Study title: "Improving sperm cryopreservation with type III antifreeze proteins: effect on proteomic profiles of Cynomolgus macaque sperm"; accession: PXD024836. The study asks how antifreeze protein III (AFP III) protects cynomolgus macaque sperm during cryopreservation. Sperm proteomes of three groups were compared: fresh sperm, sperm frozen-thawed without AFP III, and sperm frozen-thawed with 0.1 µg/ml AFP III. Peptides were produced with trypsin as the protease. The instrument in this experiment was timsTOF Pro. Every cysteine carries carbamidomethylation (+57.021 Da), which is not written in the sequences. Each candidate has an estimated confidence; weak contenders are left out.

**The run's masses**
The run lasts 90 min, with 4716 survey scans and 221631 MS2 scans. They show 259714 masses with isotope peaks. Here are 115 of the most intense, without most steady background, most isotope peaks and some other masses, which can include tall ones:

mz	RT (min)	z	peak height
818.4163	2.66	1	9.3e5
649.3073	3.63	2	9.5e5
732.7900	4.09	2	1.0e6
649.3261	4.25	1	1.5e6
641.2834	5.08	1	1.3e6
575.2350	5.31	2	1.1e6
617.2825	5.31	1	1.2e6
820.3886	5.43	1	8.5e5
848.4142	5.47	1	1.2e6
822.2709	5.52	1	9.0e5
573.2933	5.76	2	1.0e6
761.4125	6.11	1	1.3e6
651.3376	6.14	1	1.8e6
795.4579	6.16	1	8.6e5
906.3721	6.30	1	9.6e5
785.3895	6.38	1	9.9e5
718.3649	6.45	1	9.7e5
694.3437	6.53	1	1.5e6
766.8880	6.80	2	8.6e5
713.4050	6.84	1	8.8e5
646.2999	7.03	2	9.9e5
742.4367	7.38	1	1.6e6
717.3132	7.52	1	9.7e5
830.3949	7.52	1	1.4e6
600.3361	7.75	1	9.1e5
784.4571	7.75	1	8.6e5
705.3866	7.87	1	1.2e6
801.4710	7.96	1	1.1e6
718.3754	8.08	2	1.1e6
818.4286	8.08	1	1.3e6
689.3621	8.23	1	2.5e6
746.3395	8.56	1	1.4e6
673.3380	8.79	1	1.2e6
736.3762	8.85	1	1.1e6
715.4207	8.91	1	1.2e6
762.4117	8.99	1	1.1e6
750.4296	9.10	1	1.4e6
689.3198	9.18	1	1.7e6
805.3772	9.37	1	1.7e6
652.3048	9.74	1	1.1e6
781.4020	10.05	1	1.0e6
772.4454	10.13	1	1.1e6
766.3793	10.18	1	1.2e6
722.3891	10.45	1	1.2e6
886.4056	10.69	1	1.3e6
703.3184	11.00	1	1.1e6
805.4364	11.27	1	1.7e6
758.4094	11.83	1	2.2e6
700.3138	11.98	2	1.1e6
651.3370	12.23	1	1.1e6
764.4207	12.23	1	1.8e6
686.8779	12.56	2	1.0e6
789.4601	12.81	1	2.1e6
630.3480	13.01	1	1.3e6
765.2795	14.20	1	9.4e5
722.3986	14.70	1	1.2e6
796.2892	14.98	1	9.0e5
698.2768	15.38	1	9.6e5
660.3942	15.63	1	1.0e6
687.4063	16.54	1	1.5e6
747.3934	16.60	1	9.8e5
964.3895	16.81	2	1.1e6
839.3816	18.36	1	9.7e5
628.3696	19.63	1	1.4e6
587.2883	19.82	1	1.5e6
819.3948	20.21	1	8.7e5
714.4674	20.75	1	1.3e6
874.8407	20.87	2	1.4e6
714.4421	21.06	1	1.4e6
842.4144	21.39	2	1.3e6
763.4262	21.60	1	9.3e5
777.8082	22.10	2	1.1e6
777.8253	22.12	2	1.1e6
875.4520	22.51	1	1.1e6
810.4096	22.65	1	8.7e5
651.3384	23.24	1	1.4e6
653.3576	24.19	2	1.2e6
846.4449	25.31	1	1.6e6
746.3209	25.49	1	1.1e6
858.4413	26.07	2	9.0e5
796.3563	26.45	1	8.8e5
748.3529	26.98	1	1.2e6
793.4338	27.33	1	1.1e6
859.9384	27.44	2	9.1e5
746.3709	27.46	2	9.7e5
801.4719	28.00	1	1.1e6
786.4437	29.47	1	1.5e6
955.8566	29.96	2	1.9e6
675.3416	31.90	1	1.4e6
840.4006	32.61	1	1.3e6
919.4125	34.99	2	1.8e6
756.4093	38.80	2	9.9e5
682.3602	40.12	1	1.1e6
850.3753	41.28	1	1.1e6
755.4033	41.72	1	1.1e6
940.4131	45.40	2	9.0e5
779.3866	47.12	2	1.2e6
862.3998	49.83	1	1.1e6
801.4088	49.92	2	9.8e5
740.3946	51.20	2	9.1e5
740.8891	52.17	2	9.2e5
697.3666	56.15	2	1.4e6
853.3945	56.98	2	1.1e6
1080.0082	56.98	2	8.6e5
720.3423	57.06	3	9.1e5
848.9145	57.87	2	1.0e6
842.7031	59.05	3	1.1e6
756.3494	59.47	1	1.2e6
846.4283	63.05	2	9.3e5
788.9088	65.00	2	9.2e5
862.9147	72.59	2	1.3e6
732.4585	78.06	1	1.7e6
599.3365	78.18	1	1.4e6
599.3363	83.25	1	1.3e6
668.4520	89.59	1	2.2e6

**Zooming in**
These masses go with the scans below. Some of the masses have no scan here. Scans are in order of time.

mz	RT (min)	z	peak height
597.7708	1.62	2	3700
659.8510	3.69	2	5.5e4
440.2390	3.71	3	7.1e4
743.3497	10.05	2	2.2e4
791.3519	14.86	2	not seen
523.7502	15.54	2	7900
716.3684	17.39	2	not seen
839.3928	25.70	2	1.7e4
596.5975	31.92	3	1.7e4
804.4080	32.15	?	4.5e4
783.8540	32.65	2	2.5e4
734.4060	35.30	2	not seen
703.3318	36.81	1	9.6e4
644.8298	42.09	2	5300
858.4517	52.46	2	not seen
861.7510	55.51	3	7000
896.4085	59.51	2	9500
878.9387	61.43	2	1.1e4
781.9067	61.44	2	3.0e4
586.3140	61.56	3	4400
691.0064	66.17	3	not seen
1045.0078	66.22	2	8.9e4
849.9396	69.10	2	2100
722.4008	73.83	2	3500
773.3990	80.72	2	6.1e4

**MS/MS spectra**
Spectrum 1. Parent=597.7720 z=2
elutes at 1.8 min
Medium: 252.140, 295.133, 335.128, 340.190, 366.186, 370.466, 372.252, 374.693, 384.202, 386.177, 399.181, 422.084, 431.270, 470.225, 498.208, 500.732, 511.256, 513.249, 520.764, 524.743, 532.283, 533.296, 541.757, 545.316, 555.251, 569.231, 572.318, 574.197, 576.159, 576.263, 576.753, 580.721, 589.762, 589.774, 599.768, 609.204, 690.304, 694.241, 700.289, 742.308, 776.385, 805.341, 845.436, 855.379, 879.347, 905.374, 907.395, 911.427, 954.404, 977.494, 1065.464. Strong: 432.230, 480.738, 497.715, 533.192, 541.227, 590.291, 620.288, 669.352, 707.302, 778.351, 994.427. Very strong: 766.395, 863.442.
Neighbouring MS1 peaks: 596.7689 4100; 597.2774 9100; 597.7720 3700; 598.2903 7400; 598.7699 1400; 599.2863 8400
Explained peaks:
y(5) 707.302
y(6) 778.351
y(7) 907.395
y(8) 994.427
y(8)(2+) 497.715
y(9)(2+) 541.227
b(4)-H2O 399.181
b(5)-H2O 470.225
Proposed peptide: LSSEAEEHHR
Match confidence: probable

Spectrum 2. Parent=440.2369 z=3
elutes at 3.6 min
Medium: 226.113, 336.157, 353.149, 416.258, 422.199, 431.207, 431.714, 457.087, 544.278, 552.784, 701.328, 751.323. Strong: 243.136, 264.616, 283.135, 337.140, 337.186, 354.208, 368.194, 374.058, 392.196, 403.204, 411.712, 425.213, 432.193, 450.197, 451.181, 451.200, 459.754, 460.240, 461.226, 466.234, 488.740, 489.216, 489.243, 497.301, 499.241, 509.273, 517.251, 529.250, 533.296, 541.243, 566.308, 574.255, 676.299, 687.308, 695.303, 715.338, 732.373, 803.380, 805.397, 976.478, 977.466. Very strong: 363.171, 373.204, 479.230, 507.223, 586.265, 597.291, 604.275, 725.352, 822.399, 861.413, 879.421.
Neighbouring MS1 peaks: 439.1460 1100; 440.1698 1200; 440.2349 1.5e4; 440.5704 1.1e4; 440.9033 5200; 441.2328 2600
Explained peaks:
y(3) 373.204
y(4) 460.240
y(5) 597.291
y(7) 725.352
y(7)(2+) 363.171
y(8) 822.399
y(9) 879.421
y(10) 976.478
y(10)(2+) 488.740
y(11)(2+) 552.784
b(5) 497.301
y(9)-H2O 861.413
y(9)-H2O(2+) 431.207
y(11)-NH3(2+) 544.278
internal GPGA 283.135
internal GAHS 353.149
Proposed peptide: TLKPGPGAHSPEK
Match confidence: secure

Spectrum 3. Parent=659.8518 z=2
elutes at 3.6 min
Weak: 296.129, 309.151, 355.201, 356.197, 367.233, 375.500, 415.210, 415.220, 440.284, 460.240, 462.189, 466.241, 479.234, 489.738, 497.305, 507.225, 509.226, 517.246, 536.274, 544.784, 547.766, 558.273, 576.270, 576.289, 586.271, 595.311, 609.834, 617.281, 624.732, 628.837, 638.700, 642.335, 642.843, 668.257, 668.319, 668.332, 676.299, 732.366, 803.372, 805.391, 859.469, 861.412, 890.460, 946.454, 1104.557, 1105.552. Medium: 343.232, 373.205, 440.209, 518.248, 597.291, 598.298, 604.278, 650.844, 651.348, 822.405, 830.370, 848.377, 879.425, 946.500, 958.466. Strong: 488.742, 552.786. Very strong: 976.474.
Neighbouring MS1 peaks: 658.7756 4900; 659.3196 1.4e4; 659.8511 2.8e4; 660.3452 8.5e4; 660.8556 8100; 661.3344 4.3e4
Same neutral mass as scan 2, at another charge and at about the same time. The peaks in common include that scan's y(3), y(4), y(5), y(8), y(9), y(10), y(10)(2+) and y(11)(2+).
Explained peaks:
y(3) 373.205
y(4) 460.240
y(5) 597.291
y(6) 668.332
y(8) 822.405
y(9) 879.425
y(9)(2+) 440.209
y(10) 976.474
y(10)(2+) 488.742
y(11) 1104.557
y(11)(2+) 552.786
b(3) 343.232
b(4) 440.284
b(5) 497.305
b(9) 859.469
b(10) 946.500
y(9)-H2O 861.412
y(10)-H2O 958.466
precursor-H2O(2+) 650.844
precursor-NH3(2+) 651.348
internal PGPG 309.151
internal PGPGAH 517.246
y(11)+i 1105.552
Proposed peptide: TLKPGPGAHSPEK
Match confidence: secure

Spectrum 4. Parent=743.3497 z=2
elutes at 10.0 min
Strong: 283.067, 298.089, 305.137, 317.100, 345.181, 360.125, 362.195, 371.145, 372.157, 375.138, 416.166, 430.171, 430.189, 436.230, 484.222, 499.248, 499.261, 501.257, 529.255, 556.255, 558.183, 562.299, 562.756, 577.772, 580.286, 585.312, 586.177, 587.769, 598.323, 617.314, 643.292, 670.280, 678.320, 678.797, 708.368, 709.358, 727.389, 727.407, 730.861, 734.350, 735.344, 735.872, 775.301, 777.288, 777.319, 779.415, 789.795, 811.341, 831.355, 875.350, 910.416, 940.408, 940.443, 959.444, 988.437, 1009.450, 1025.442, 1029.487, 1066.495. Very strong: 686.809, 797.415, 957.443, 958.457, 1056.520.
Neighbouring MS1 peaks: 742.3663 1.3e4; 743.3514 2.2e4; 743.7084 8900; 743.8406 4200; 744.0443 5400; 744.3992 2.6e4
Explained peaks:
y(3) 362.195
y(4) 499.261
y(5) 598.323
y(7) 797.415
y(8) 957.443
y(9) 1056.520
y(11)(2+) 643.292
y(12)(2+) 686.809
b(4) 430.189
b(5) 529.255
b(10)(2+) 562.756
y(6)-H2O 708.368
y(6)-NH3 709.358
y(7)-H2O 779.415
y(8)-NH3 940.408
a(5) 501.257
precursor-H2O(2+) 734.350
Proposed peptide: ISNDVCAQVHSQK
Match confidence: secure

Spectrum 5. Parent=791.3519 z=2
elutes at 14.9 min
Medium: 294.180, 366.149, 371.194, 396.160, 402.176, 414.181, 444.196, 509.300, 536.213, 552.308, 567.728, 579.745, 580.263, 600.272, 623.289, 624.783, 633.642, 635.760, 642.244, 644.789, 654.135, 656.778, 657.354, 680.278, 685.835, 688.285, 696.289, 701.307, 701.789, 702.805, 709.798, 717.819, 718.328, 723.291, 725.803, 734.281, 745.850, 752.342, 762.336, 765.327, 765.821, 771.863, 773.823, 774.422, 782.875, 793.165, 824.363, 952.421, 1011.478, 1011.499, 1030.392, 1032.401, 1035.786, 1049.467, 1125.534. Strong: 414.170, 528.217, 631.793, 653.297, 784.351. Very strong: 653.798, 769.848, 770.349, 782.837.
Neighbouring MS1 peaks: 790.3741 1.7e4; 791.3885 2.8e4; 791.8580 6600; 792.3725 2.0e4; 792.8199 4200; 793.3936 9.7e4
Explained peaks:
y(2) 294.180
y(4) 552.308
y(10)(2+) 653.297
y(11)(2+) 717.819
b(3) 414.181
b(4) 528.217
b(8) 1030.392
y(10)-NH3(2+) 644.789
b(3)-H2O 396.160
b(10)-H2O(2+) 635.760
b(11)-NH3(2+) 709.798
precursor-NH3(2+) 782.837
internal HNN 366.149
y(10)(2+)+i 653.798
Proposed peptide: FEHNNCLDK(+43.01)SFK
Match confidence: probable

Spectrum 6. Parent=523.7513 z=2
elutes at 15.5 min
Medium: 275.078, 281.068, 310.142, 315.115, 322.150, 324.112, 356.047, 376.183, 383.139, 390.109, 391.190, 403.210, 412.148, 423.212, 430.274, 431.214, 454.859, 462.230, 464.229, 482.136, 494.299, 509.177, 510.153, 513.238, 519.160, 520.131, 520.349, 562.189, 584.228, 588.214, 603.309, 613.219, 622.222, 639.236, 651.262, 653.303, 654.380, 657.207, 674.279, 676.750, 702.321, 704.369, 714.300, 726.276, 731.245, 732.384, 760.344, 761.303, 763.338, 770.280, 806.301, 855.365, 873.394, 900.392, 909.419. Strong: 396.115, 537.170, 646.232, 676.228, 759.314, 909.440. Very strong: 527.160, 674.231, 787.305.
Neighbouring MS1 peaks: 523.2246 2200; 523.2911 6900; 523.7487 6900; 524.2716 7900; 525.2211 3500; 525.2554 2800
Explained peaks:
y(4) 520.349
y(7) 909.440
b(3) 412.148
b(4) 527.160
b(5) 674.231
b(6) 787.305
b(7) 900.392
y(6)-NH3 732.384
b(5)-NH3 657.207
b(6)-NH3 770.280
a(5) 646.232
a(6) 759.314
internal DFL 376.183
internal CNDF 537.170
Proposed peptide: HCNDFLIK
Match confidence: secure

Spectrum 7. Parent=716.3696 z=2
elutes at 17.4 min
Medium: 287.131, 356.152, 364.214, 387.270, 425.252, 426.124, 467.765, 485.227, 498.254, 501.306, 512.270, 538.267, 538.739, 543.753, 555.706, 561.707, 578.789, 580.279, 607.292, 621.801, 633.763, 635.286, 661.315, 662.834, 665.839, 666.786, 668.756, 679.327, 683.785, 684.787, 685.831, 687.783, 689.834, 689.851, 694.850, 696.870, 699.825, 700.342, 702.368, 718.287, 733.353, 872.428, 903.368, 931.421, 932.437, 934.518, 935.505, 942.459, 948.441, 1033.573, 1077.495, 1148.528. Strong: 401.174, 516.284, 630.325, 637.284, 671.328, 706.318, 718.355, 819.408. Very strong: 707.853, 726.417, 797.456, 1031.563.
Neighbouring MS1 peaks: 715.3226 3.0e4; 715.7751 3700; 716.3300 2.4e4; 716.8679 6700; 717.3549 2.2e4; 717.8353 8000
Explained peaks:
y(3) 387.270
y(4) 501.306
y(6) 726.417
y(7) 797.456
y(8) 934.518
y(8)(2+) 467.765
y(9) 1031.563
y(9)(2+) 516.284
y(11)(2+) 630.325
y(12)(2+) 665.839
b(3) 287.131
b(4) 401.174
b(6) 635.286
b(7) 706.318
b(9) 931.421
precursor-NH3(2+) 707.853
Proposed peptide: TANNPHAPQNIVR
Match confidence: secure

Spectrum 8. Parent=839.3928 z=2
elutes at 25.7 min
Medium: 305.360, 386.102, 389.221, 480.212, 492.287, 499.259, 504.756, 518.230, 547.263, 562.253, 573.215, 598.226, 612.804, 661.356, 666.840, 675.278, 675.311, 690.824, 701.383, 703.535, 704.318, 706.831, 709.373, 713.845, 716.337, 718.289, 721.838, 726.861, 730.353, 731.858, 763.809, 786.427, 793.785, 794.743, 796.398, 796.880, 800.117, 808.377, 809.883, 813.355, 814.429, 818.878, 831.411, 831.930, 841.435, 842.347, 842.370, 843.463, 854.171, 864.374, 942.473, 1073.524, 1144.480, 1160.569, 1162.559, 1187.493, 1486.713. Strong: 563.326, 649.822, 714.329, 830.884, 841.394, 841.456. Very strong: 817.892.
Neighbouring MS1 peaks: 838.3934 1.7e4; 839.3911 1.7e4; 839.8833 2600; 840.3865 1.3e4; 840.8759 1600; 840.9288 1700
Explained peaks:
y(4) 492.287
y(5) 563.326
y(7) 814.429
y(8) 942.473
y(9) 1073.524
y(10) 1160.569
b(4) 518.230
b(7) 864.374
b(6)-H2O 718.289
precursor-NH3(2+) 830.884
Proposed peptide: NM(+15.99)QKSMQNHAAVFR
Match confidence: probable

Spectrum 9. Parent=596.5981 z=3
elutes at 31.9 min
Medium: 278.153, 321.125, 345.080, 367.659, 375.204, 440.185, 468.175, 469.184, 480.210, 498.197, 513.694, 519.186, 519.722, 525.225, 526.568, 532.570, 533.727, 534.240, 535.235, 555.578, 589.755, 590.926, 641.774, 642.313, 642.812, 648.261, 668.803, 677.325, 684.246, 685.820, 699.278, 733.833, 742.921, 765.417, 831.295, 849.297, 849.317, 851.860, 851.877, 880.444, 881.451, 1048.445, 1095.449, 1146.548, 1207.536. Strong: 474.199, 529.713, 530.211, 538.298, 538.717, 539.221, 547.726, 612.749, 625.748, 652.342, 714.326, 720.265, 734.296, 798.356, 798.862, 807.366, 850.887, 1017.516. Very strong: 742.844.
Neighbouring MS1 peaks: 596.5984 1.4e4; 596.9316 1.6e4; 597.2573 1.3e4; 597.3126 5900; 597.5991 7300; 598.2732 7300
Explained peaks:
y(2) 278.153
y(4) 538.298
y(5) 652.342
y(6) 765.417
y(7) 880.444
y(8) 1017.516
y(9) 1146.548
y(10)(2+) 642.313
y(11)(2+) 685.820
y(12)(2+) 714.326
y(13)(2+) 742.844
y(14)(2+) 807.366
y(15)(2+) 850.887
b(12)(2+) 625.748
b(13)(2+) 699.278
y(11)-NH3(2+) 677.325
y(13)-H2O(2+) 733.833
y(14)-H2O(2+) 798.356
y(14)-NH3(2+) 798.862
precursor-NH3(3+) 590.926
internal HEHD 519.186
Proposed peptide: SSEGGSHEHDINFLMK
Match confidence: secure

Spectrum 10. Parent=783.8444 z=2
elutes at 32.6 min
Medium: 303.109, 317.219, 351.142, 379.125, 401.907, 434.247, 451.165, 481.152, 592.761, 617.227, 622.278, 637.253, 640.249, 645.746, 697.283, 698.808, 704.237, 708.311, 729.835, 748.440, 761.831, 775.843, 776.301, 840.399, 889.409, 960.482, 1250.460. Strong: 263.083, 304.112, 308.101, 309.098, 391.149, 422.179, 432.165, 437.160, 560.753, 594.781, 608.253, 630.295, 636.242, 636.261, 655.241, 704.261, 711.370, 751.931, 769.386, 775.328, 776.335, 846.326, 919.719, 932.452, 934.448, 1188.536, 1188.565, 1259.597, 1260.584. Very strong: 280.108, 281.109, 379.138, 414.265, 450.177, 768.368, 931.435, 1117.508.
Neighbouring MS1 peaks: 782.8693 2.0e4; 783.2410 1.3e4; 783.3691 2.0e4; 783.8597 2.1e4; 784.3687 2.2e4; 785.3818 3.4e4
Explained peaks:
y(3) 317.219
y(4) 414.265
y(6) 711.370
y(7) 768.368
y(8) 931.435
y(9) 1117.508
y(10) 1188.565
y(10)(2+) 594.781
y(11) 1259.597
y(11)(2+) 630.295
b(2) 308.101
b(3) 379.138
b(4) 450.177
b(5) 636.261
b(10) 1250.460
b(4)-H2O 432.165
a(2) 280.108
a(3) 351.142
a(4) 422.179
precursor-NH3(2+) 775.328
Proposed peptide: CFAAWYGHCPGLK
Match confidence: secure

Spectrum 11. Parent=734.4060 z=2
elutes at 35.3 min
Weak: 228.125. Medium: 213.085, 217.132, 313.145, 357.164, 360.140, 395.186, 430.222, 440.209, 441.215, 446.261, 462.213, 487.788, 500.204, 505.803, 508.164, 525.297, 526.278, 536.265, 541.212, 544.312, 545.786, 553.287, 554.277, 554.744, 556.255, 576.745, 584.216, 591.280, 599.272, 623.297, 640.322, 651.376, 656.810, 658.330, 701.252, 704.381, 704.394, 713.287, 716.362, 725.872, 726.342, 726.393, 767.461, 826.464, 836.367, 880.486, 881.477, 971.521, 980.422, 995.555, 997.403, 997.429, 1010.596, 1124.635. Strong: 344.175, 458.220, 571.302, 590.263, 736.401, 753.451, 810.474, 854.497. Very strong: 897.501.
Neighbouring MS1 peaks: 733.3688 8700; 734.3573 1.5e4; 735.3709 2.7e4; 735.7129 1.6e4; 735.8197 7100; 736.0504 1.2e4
Explained peaks:
y(4) 446.261
y(7) 753.451
y(8) 810.474
y(9) 897.501
y(10) 1010.596
y(10)(2+) 505.803
y(11) 1124.635
b(3) 344.175
b(4) 458.220
b(5) 571.302
b(6) 658.330
y(9)-NH3 880.486
b(2)-H2O 213.085
b(4)-H2O 440.209
b(5)-H2O 553.287
b(5)-NH3 554.277
b(6)-H2O 640.322
a(4) 430.222
Proposed peptide: ETLNISGPPLK(+43.01)AGK
Match confidence: outside chance

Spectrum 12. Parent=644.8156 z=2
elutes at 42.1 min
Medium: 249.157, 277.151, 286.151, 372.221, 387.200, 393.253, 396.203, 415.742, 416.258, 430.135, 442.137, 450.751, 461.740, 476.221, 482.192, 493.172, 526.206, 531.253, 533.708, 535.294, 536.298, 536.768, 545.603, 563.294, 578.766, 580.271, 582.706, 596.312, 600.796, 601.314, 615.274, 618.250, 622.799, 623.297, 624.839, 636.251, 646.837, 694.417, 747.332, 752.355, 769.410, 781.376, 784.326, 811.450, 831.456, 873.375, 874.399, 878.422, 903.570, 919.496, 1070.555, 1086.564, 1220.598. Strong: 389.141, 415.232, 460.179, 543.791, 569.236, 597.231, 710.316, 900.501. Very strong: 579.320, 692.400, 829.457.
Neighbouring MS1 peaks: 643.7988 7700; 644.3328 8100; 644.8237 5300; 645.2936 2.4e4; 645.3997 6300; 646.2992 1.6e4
Explained peaks:
y(3) 416.258
y(4) 579.320
y(5) 692.400
y(6) 829.457
y(6)(2+) 415.232
y(7) 900.501
y(7)(2+) 450.751
y(8) 1086.564
y(8)(2+) 543.791
b(3) 389.141
b(4) 460.179
b(5) 597.231
b(6) 710.316
b(7) 873.375
y(2)-NH3 286.151
a(5) 569.236
internal LY-CO 249.157
internal LY 277.151
Proposed peptide: SDWAHLYLQR
Match confidence: secure

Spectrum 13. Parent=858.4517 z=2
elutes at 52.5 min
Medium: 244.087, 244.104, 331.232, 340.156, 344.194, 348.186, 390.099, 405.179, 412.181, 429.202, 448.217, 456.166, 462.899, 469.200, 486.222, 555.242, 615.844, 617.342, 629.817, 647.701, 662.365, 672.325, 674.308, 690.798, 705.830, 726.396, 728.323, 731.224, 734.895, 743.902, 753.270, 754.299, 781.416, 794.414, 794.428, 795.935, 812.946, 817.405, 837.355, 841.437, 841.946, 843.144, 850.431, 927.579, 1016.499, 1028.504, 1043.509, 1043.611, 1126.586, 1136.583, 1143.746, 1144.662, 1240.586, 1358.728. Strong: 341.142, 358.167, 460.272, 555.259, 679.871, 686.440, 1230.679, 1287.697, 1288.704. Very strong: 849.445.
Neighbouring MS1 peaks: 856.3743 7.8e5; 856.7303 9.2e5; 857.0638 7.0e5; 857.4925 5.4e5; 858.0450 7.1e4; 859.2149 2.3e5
Explained peaks:
y(3) 331.232
y(4) 460.272
y(6) 686.440
y(8) 927.579
y(11) 1230.679
y(11)(2+) 615.844
y(12) 1287.697
y(13) 1358.728
y(13)(2+) 679.871
y(15)(2+) 743.902
y(16)(2+) 794.428
b(4) 358.167
b(5) 429.202
b(6) 486.222
b(8) 674.308
y(15)-H2O(2+) 734.895
b(4)-H2O 340.156
b(4)-NH3 341.142
b(5)-NH3 412.181
b(6)-NH3 469.200
b(7)-H2O 555.259
precursor-H2O(2+) 849.445
y(12)+i 1288.704
Proposed peptide: QTGAAGSTDQILLEIAK
Match confidence: secure

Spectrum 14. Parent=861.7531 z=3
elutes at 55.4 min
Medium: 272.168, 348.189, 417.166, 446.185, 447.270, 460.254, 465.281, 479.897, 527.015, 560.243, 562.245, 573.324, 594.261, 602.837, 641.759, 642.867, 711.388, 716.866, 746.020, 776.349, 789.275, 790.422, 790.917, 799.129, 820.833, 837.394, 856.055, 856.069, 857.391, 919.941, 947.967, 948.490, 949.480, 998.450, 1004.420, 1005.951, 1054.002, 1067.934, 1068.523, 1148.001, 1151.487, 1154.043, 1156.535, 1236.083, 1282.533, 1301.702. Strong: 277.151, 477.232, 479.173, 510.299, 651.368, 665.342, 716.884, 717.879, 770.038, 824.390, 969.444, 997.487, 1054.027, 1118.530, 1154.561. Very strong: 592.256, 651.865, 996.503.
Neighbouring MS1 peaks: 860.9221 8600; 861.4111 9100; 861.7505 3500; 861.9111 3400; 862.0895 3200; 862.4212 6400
Explained peaks:
y(2) 272.168
y(4) 460.254
y(5) 573.324
y(9)(2+) 510.299
y(12)(2+) 602.837
y(13) 1301.702
y(13)(2+) 651.368
y(14)(2+) 716.884
y(15)(2+) 790.422
y(18)(2+) 947.967
y(19)(2+) 996.503
y(20)(2+) 1054.027
y(21)(2+) 1118.530
y(22)(2+) 1154.043
b(2) 277.151
b(3) 348.189
b(4) 477.232
b(5) 592.256
b(7) 776.349
b(9) 1004.420
b(10) 1151.487
b(11) 1282.533
b(19)(2+) 1005.951
b(22)(2+) 1156.535
y(13)-NH3(2+) 642.867
b(20)-NH3(2+) 1054.002
precursor-NH3(3+) 856.069
internal PLVH 447.270
internal YAED 479.173
internal PSNNF 560.243
y(15)(2+)+i 790.917
Proposed peptide: IYAEDPSNNFMPGAGPLVHLSTPR
Match confidence: secure

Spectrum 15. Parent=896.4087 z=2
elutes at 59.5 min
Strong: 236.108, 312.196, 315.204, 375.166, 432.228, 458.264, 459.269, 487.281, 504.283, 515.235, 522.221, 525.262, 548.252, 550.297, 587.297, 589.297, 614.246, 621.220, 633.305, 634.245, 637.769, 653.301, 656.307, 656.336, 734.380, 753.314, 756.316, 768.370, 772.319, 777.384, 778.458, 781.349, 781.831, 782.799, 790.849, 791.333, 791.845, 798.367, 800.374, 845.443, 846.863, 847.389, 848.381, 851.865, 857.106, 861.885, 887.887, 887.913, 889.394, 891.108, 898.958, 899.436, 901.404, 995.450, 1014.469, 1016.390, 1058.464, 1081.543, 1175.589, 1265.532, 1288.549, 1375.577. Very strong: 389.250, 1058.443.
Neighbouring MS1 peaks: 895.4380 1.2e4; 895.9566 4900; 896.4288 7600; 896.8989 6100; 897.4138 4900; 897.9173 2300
Explained peaks:
y(5) 653.301
y(6) 800.374
y(8) 1058.464
y(10) 1288.549
y(11) 1375.577
b(5) 504.283
b(7) 734.380
y(12)-NH3(2+) 753.314
y(13)-H2O(2+) 781.349
y(13)-NH3(2+) 781.831
precursor-NH3(2+) 887.913
Proposed peptide: VLGFSTEEEFEDYVK
Match confidence: probable

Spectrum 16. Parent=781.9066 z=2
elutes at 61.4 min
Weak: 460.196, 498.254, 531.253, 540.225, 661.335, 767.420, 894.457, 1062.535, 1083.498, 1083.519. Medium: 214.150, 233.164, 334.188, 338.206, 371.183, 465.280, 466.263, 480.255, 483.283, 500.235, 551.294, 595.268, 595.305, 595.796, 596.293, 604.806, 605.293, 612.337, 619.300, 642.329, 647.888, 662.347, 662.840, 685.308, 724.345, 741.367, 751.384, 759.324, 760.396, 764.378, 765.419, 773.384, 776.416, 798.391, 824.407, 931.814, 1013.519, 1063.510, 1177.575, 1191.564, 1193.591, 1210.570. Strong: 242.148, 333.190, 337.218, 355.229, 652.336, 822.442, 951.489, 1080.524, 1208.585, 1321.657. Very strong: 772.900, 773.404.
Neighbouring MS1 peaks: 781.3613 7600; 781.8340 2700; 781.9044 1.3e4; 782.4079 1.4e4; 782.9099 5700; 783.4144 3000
Explained peaks:
y(2) 333.190
y(3) 480.255
y(4) 551.294
y(5) 652.336
y(6) 765.419
y(7) 822.442
y(8) 951.489
y(9) 1080.524
y(10) 1208.585
y(10)(2+) 604.806
y(11) 1321.657
y(11)(2+) 661.335
b(2) 242.148
b(3) 355.229
b(4) 483.283
b(5) 612.337
b(6) 741.367
b(7) 798.391
y(9)-H2O 1062.535
y(9)-NH3 1063.510
y(10)-NH3 1191.564
y(10)-H2O(2+) 595.796
y(10)-NH3(2+) 596.293
b(3)-H2O 337.218
b(3)-NH3 338.206
b(4)-H2O 465.280
b(4)-NH3 466.263
b(5)-NH3 595.305
b(6)-NH3 724.345
b(8)-NH3 894.457
a(2) 214.150
precursor-H2O(2+) 772.900
precursor-NH3(2+) 773.404
Proposed peptide: QILQEEGLTAFWK
Match confidence: secure

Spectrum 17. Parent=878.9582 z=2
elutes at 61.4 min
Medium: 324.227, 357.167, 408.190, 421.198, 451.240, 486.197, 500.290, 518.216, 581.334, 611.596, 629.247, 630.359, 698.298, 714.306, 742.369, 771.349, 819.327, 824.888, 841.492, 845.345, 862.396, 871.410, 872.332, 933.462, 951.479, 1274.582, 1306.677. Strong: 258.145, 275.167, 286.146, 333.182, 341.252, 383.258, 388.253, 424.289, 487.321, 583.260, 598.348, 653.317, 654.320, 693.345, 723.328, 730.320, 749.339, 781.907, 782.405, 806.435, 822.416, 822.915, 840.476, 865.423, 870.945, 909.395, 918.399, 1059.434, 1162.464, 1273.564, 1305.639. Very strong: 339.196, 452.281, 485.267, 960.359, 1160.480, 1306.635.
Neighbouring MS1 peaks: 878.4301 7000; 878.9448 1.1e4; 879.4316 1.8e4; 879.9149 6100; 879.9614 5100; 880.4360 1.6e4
Explained peaks:
y(2) 275.167
y(3) 388.253
y(4) 487.321
y(7) 951.479
y(10) 1305.639
y(10)(2+) 653.317
y(13)(2+) 822.416
b(3) 324.227
b(4) 452.281
b(7) 806.435
y(2)-NH3 258.145
y(7)-H2O 933.462
a(4) 424.289
y(13)(2+)+i 822.915
Proposed peptide: LPLQPQEYWDVIQK
Match confidence: secure
Probably mixed in: TVVGQITVDMMYGGMR/2 at m/z 879.41, with b(5) 485.267, y(5) 583.260, b(6) 598.348, y(7) 845.345, y(8) 960.359, y(9) 1059.434, y(10) 1160.480, y(11) 1273.564

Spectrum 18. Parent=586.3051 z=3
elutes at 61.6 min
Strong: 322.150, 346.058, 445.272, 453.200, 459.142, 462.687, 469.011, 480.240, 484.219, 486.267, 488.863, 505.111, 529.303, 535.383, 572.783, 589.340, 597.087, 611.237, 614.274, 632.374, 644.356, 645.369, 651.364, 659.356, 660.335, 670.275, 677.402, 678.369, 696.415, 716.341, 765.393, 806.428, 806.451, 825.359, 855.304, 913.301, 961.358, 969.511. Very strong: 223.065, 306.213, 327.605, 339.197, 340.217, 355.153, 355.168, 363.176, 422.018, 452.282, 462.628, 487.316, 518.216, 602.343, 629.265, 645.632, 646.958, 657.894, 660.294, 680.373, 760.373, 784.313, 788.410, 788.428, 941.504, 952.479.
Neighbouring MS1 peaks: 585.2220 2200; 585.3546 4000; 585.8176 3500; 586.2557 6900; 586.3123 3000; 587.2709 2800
Same neutral mass as scan 17, in a different charge state and at about the same time. Shared peaks include that scan's b(4), b(7) and y(4).
Explained peaks:
y(4) 487.316
y(5) 602.343
y(6) 788.428
b(4) 452.282
b(6) 677.402
b(7) 806.451
b(8) 969.511
y(12)-NH3(2+) 765.393
b(3)-H2O 306.213
b(8)-NH3 952.479
a(8) 941.504
Proposed peptide: LPLQPQEYWDVIQK
Match confidence: probable

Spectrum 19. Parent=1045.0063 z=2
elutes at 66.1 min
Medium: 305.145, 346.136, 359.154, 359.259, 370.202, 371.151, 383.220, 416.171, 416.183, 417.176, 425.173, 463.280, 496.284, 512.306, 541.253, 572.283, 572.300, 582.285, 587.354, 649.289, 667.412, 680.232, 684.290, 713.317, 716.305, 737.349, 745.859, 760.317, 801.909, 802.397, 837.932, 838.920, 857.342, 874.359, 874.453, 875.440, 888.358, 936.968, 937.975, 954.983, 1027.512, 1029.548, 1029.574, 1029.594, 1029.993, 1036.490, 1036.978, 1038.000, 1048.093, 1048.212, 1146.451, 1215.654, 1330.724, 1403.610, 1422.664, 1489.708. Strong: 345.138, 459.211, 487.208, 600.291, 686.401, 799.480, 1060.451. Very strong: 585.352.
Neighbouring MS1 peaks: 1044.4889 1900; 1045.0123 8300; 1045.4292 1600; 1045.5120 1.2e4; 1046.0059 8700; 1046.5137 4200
Explained peaks:
y(3) 359.259
y(5) 585.352
y(6) 686.401
y(7) 799.480
y(9) 1029.574
y(10) 1215.654
y(12) 1489.708
y(13)(2+) 801.909
y(16)(2+) 936.968
b(3) 345.138
b(4) 416.171
b(5) 487.208
b(6) 600.291
b(7) 760.317
b(8) 874.359
b(9) 1060.451
b(12) 1403.610
b(6)-H2O 582.285
b(8)-NH3 857.342
a(5) 459.211
a(6) 572.300
precursor-NH3(2+) 1036.490
Proposed peptide: SEQAALCNWTELTPEVLK
Match confidence: secure

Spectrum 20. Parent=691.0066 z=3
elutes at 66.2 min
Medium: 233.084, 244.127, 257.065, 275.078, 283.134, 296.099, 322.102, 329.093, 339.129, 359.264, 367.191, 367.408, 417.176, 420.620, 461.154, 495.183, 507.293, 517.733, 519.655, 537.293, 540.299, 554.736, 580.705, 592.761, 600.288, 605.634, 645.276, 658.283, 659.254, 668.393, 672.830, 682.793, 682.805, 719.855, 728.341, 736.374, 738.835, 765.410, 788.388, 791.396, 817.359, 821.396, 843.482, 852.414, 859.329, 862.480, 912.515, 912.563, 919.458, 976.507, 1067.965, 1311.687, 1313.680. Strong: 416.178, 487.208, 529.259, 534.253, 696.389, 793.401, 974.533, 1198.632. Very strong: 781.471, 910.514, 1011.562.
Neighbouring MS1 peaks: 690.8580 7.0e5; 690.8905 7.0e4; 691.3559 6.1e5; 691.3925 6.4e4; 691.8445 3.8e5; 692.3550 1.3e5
Compared with scan 19, the neutral mass is about 18.00 Da lighter. Recurring here: that scan's b(4), b(5), b(6) and y(3). Moved by the same mass: scan 19's y(6) to 668.393, y(7) to 781.471, y(9) to 1011.562.
Explained peaks:
y(3) 359.264
y(6) 668.393
y(7) 781.471
y(8) 910.514
y(9) 1011.562
y(11) 1311.687
y(12)(2+) 736.374
b(4) 416.178
b(5) 487.208
b(6) 600.288
y(16)-NH3(2+) 919.458
internal WTE 417.176
internal CNW 461.154
Proposed peptide: SEQAALCNWTELT(-18.01)PEVLK
Match confidence: uncertain
Next best: SEQAALCNWTELTPE(-18.01)VLK (outside chance)
The fragments leave the site open.

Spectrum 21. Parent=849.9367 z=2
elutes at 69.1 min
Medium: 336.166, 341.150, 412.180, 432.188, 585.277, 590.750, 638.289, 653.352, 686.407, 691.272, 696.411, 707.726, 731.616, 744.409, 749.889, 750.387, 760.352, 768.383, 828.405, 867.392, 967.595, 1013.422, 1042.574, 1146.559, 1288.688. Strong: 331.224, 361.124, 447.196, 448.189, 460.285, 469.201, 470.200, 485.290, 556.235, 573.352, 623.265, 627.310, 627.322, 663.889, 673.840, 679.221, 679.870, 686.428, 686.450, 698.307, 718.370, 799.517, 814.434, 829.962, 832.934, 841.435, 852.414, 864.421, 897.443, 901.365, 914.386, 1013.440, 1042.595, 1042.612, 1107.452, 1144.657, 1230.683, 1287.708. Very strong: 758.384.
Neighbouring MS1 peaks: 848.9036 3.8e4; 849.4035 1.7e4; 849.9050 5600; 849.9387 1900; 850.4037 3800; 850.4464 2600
Relative to scan 13, this peptide measures about 17.03 Da lighter. Shared peaks include scan 13's y(6), y(11), y(12) and y(13)(2+). Shifted by that mass: scan 13's b(5) to 412.180, b(6) to 469.201.
Explained peaks:
y(4) 460.285
y(5) 573.352
y(6) 686.450
y(7) 799.517
y(9) 1042.612
y(11) 1230.683
y(12) 1287.708
y(13)(2+) 679.870
b(4) 341.150
b(5) 412.180
b(6) 469.201
b(7) 556.235
b(11) 1013.440
precursor-NH3(2+) 841.435
Proposed peptide: (-17.03)-QTGAAGSTDQILLEIAK
Match confidence: secure

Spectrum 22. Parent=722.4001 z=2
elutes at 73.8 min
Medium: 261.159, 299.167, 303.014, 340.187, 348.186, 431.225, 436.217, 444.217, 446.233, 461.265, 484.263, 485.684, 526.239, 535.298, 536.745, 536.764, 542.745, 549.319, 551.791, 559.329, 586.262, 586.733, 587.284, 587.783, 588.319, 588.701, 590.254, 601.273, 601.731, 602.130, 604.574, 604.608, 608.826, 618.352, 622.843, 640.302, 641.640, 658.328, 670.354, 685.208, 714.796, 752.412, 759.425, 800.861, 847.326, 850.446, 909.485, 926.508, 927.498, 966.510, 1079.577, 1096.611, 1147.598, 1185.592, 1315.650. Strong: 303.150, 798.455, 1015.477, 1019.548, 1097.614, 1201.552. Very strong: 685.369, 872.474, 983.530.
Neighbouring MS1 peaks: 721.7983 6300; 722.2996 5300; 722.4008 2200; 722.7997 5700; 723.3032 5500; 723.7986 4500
Explained peaks:
y(4) 588.319
y(5) 685.369
y(6) 798.455
y(7) 926.508
y(8) 983.530
y(9) 1096.611
b(3) 348.186
b(4) 461.265
b(7) 759.425
y(7)-NH3 909.485
y(8)-NH3 966.510
y(9)-NH3 1079.577
internal IGQ 299.167
internal FIGQ 446.233
Proposed peptide: SLFIGQIPNIWR
Match confidence: secure

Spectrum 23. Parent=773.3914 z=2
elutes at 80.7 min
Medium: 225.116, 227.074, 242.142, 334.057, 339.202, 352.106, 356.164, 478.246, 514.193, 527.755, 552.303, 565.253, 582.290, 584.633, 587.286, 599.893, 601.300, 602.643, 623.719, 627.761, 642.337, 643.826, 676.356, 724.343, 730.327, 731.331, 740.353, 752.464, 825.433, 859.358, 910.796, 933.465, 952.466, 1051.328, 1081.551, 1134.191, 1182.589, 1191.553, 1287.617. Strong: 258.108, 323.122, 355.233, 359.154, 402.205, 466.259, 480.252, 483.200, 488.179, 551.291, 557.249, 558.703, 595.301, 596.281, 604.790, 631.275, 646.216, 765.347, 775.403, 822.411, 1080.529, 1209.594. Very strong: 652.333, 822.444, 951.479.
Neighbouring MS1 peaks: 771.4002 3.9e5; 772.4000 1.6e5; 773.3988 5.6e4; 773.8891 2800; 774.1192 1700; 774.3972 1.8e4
Against scan 16, the neutral mass is about 17.03 Da lighter. Shared peaks include that scan's y(3), y(4), y(5), y(7), y(8) and y(9). Moved by the same mass: scan 16's b(2) to 225.116, b(4) to 466.259, b(5) to 595.301, b(6) to 724.343.
Explained peaks:
y(3) 480.252
y(4) 551.291
y(5) 652.333
y(7) 822.444
y(8) 951.479
y(9) 1080.529
y(10)(2+) 604.790
b(2) 225.116
b(4) 466.259
b(5) 595.301
b(6) 724.343
y(8)-H2O 933.465
y(10)-NH3 1191.553
y(10)-NH3(2+) 596.281
Proposed peptide: (-17.03)-QILQEEGLTAFWK
Match confidence: secure

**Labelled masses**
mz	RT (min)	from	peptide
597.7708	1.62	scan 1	LSSEAEEHHR
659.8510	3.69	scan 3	TLKPGPGAHSPEK
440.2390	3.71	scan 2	TLKPGPGAHSPEK
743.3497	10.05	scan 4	ISNDVCAQVHSQK
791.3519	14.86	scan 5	FEHNNCLDK(+43.01)SFK
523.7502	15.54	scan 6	HCNDFLIK
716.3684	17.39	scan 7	TANNPHAPQNIVR
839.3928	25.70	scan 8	NM(+15.99)QKSMQNHAAVFR
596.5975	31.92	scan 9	SSEGGSHEHDINFLMK
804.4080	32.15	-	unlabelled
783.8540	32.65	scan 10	CFAAWYGHCPGLK
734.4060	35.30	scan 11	ETLNISGPPLK(+43.01)AGK (only a guess)
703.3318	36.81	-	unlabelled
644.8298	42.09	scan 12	SDWAHLYLQR
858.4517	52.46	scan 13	QTGAAGSTDQILLEIAK
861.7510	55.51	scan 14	IYAEDPSNNFMPGAGPLVHLSTPR
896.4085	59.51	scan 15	VLGFSTEEEFEDYVK
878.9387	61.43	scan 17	LPLQPQEYWDVIQK
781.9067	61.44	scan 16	QILQEEGLTAFWK
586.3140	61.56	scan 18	LPLQPQEYWDVIQK
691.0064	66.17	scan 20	SEQAALCNWTELT(-18.01)PEVLK (site uncertain)
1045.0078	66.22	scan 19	SEQAALCNWTELTPEVLK
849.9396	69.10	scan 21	(-17.03)-QTGAAGSTDQILLEIAK
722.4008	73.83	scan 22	SLFIGQIPNIWR
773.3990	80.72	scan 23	(-17.03)-QILQEEGLTAFWK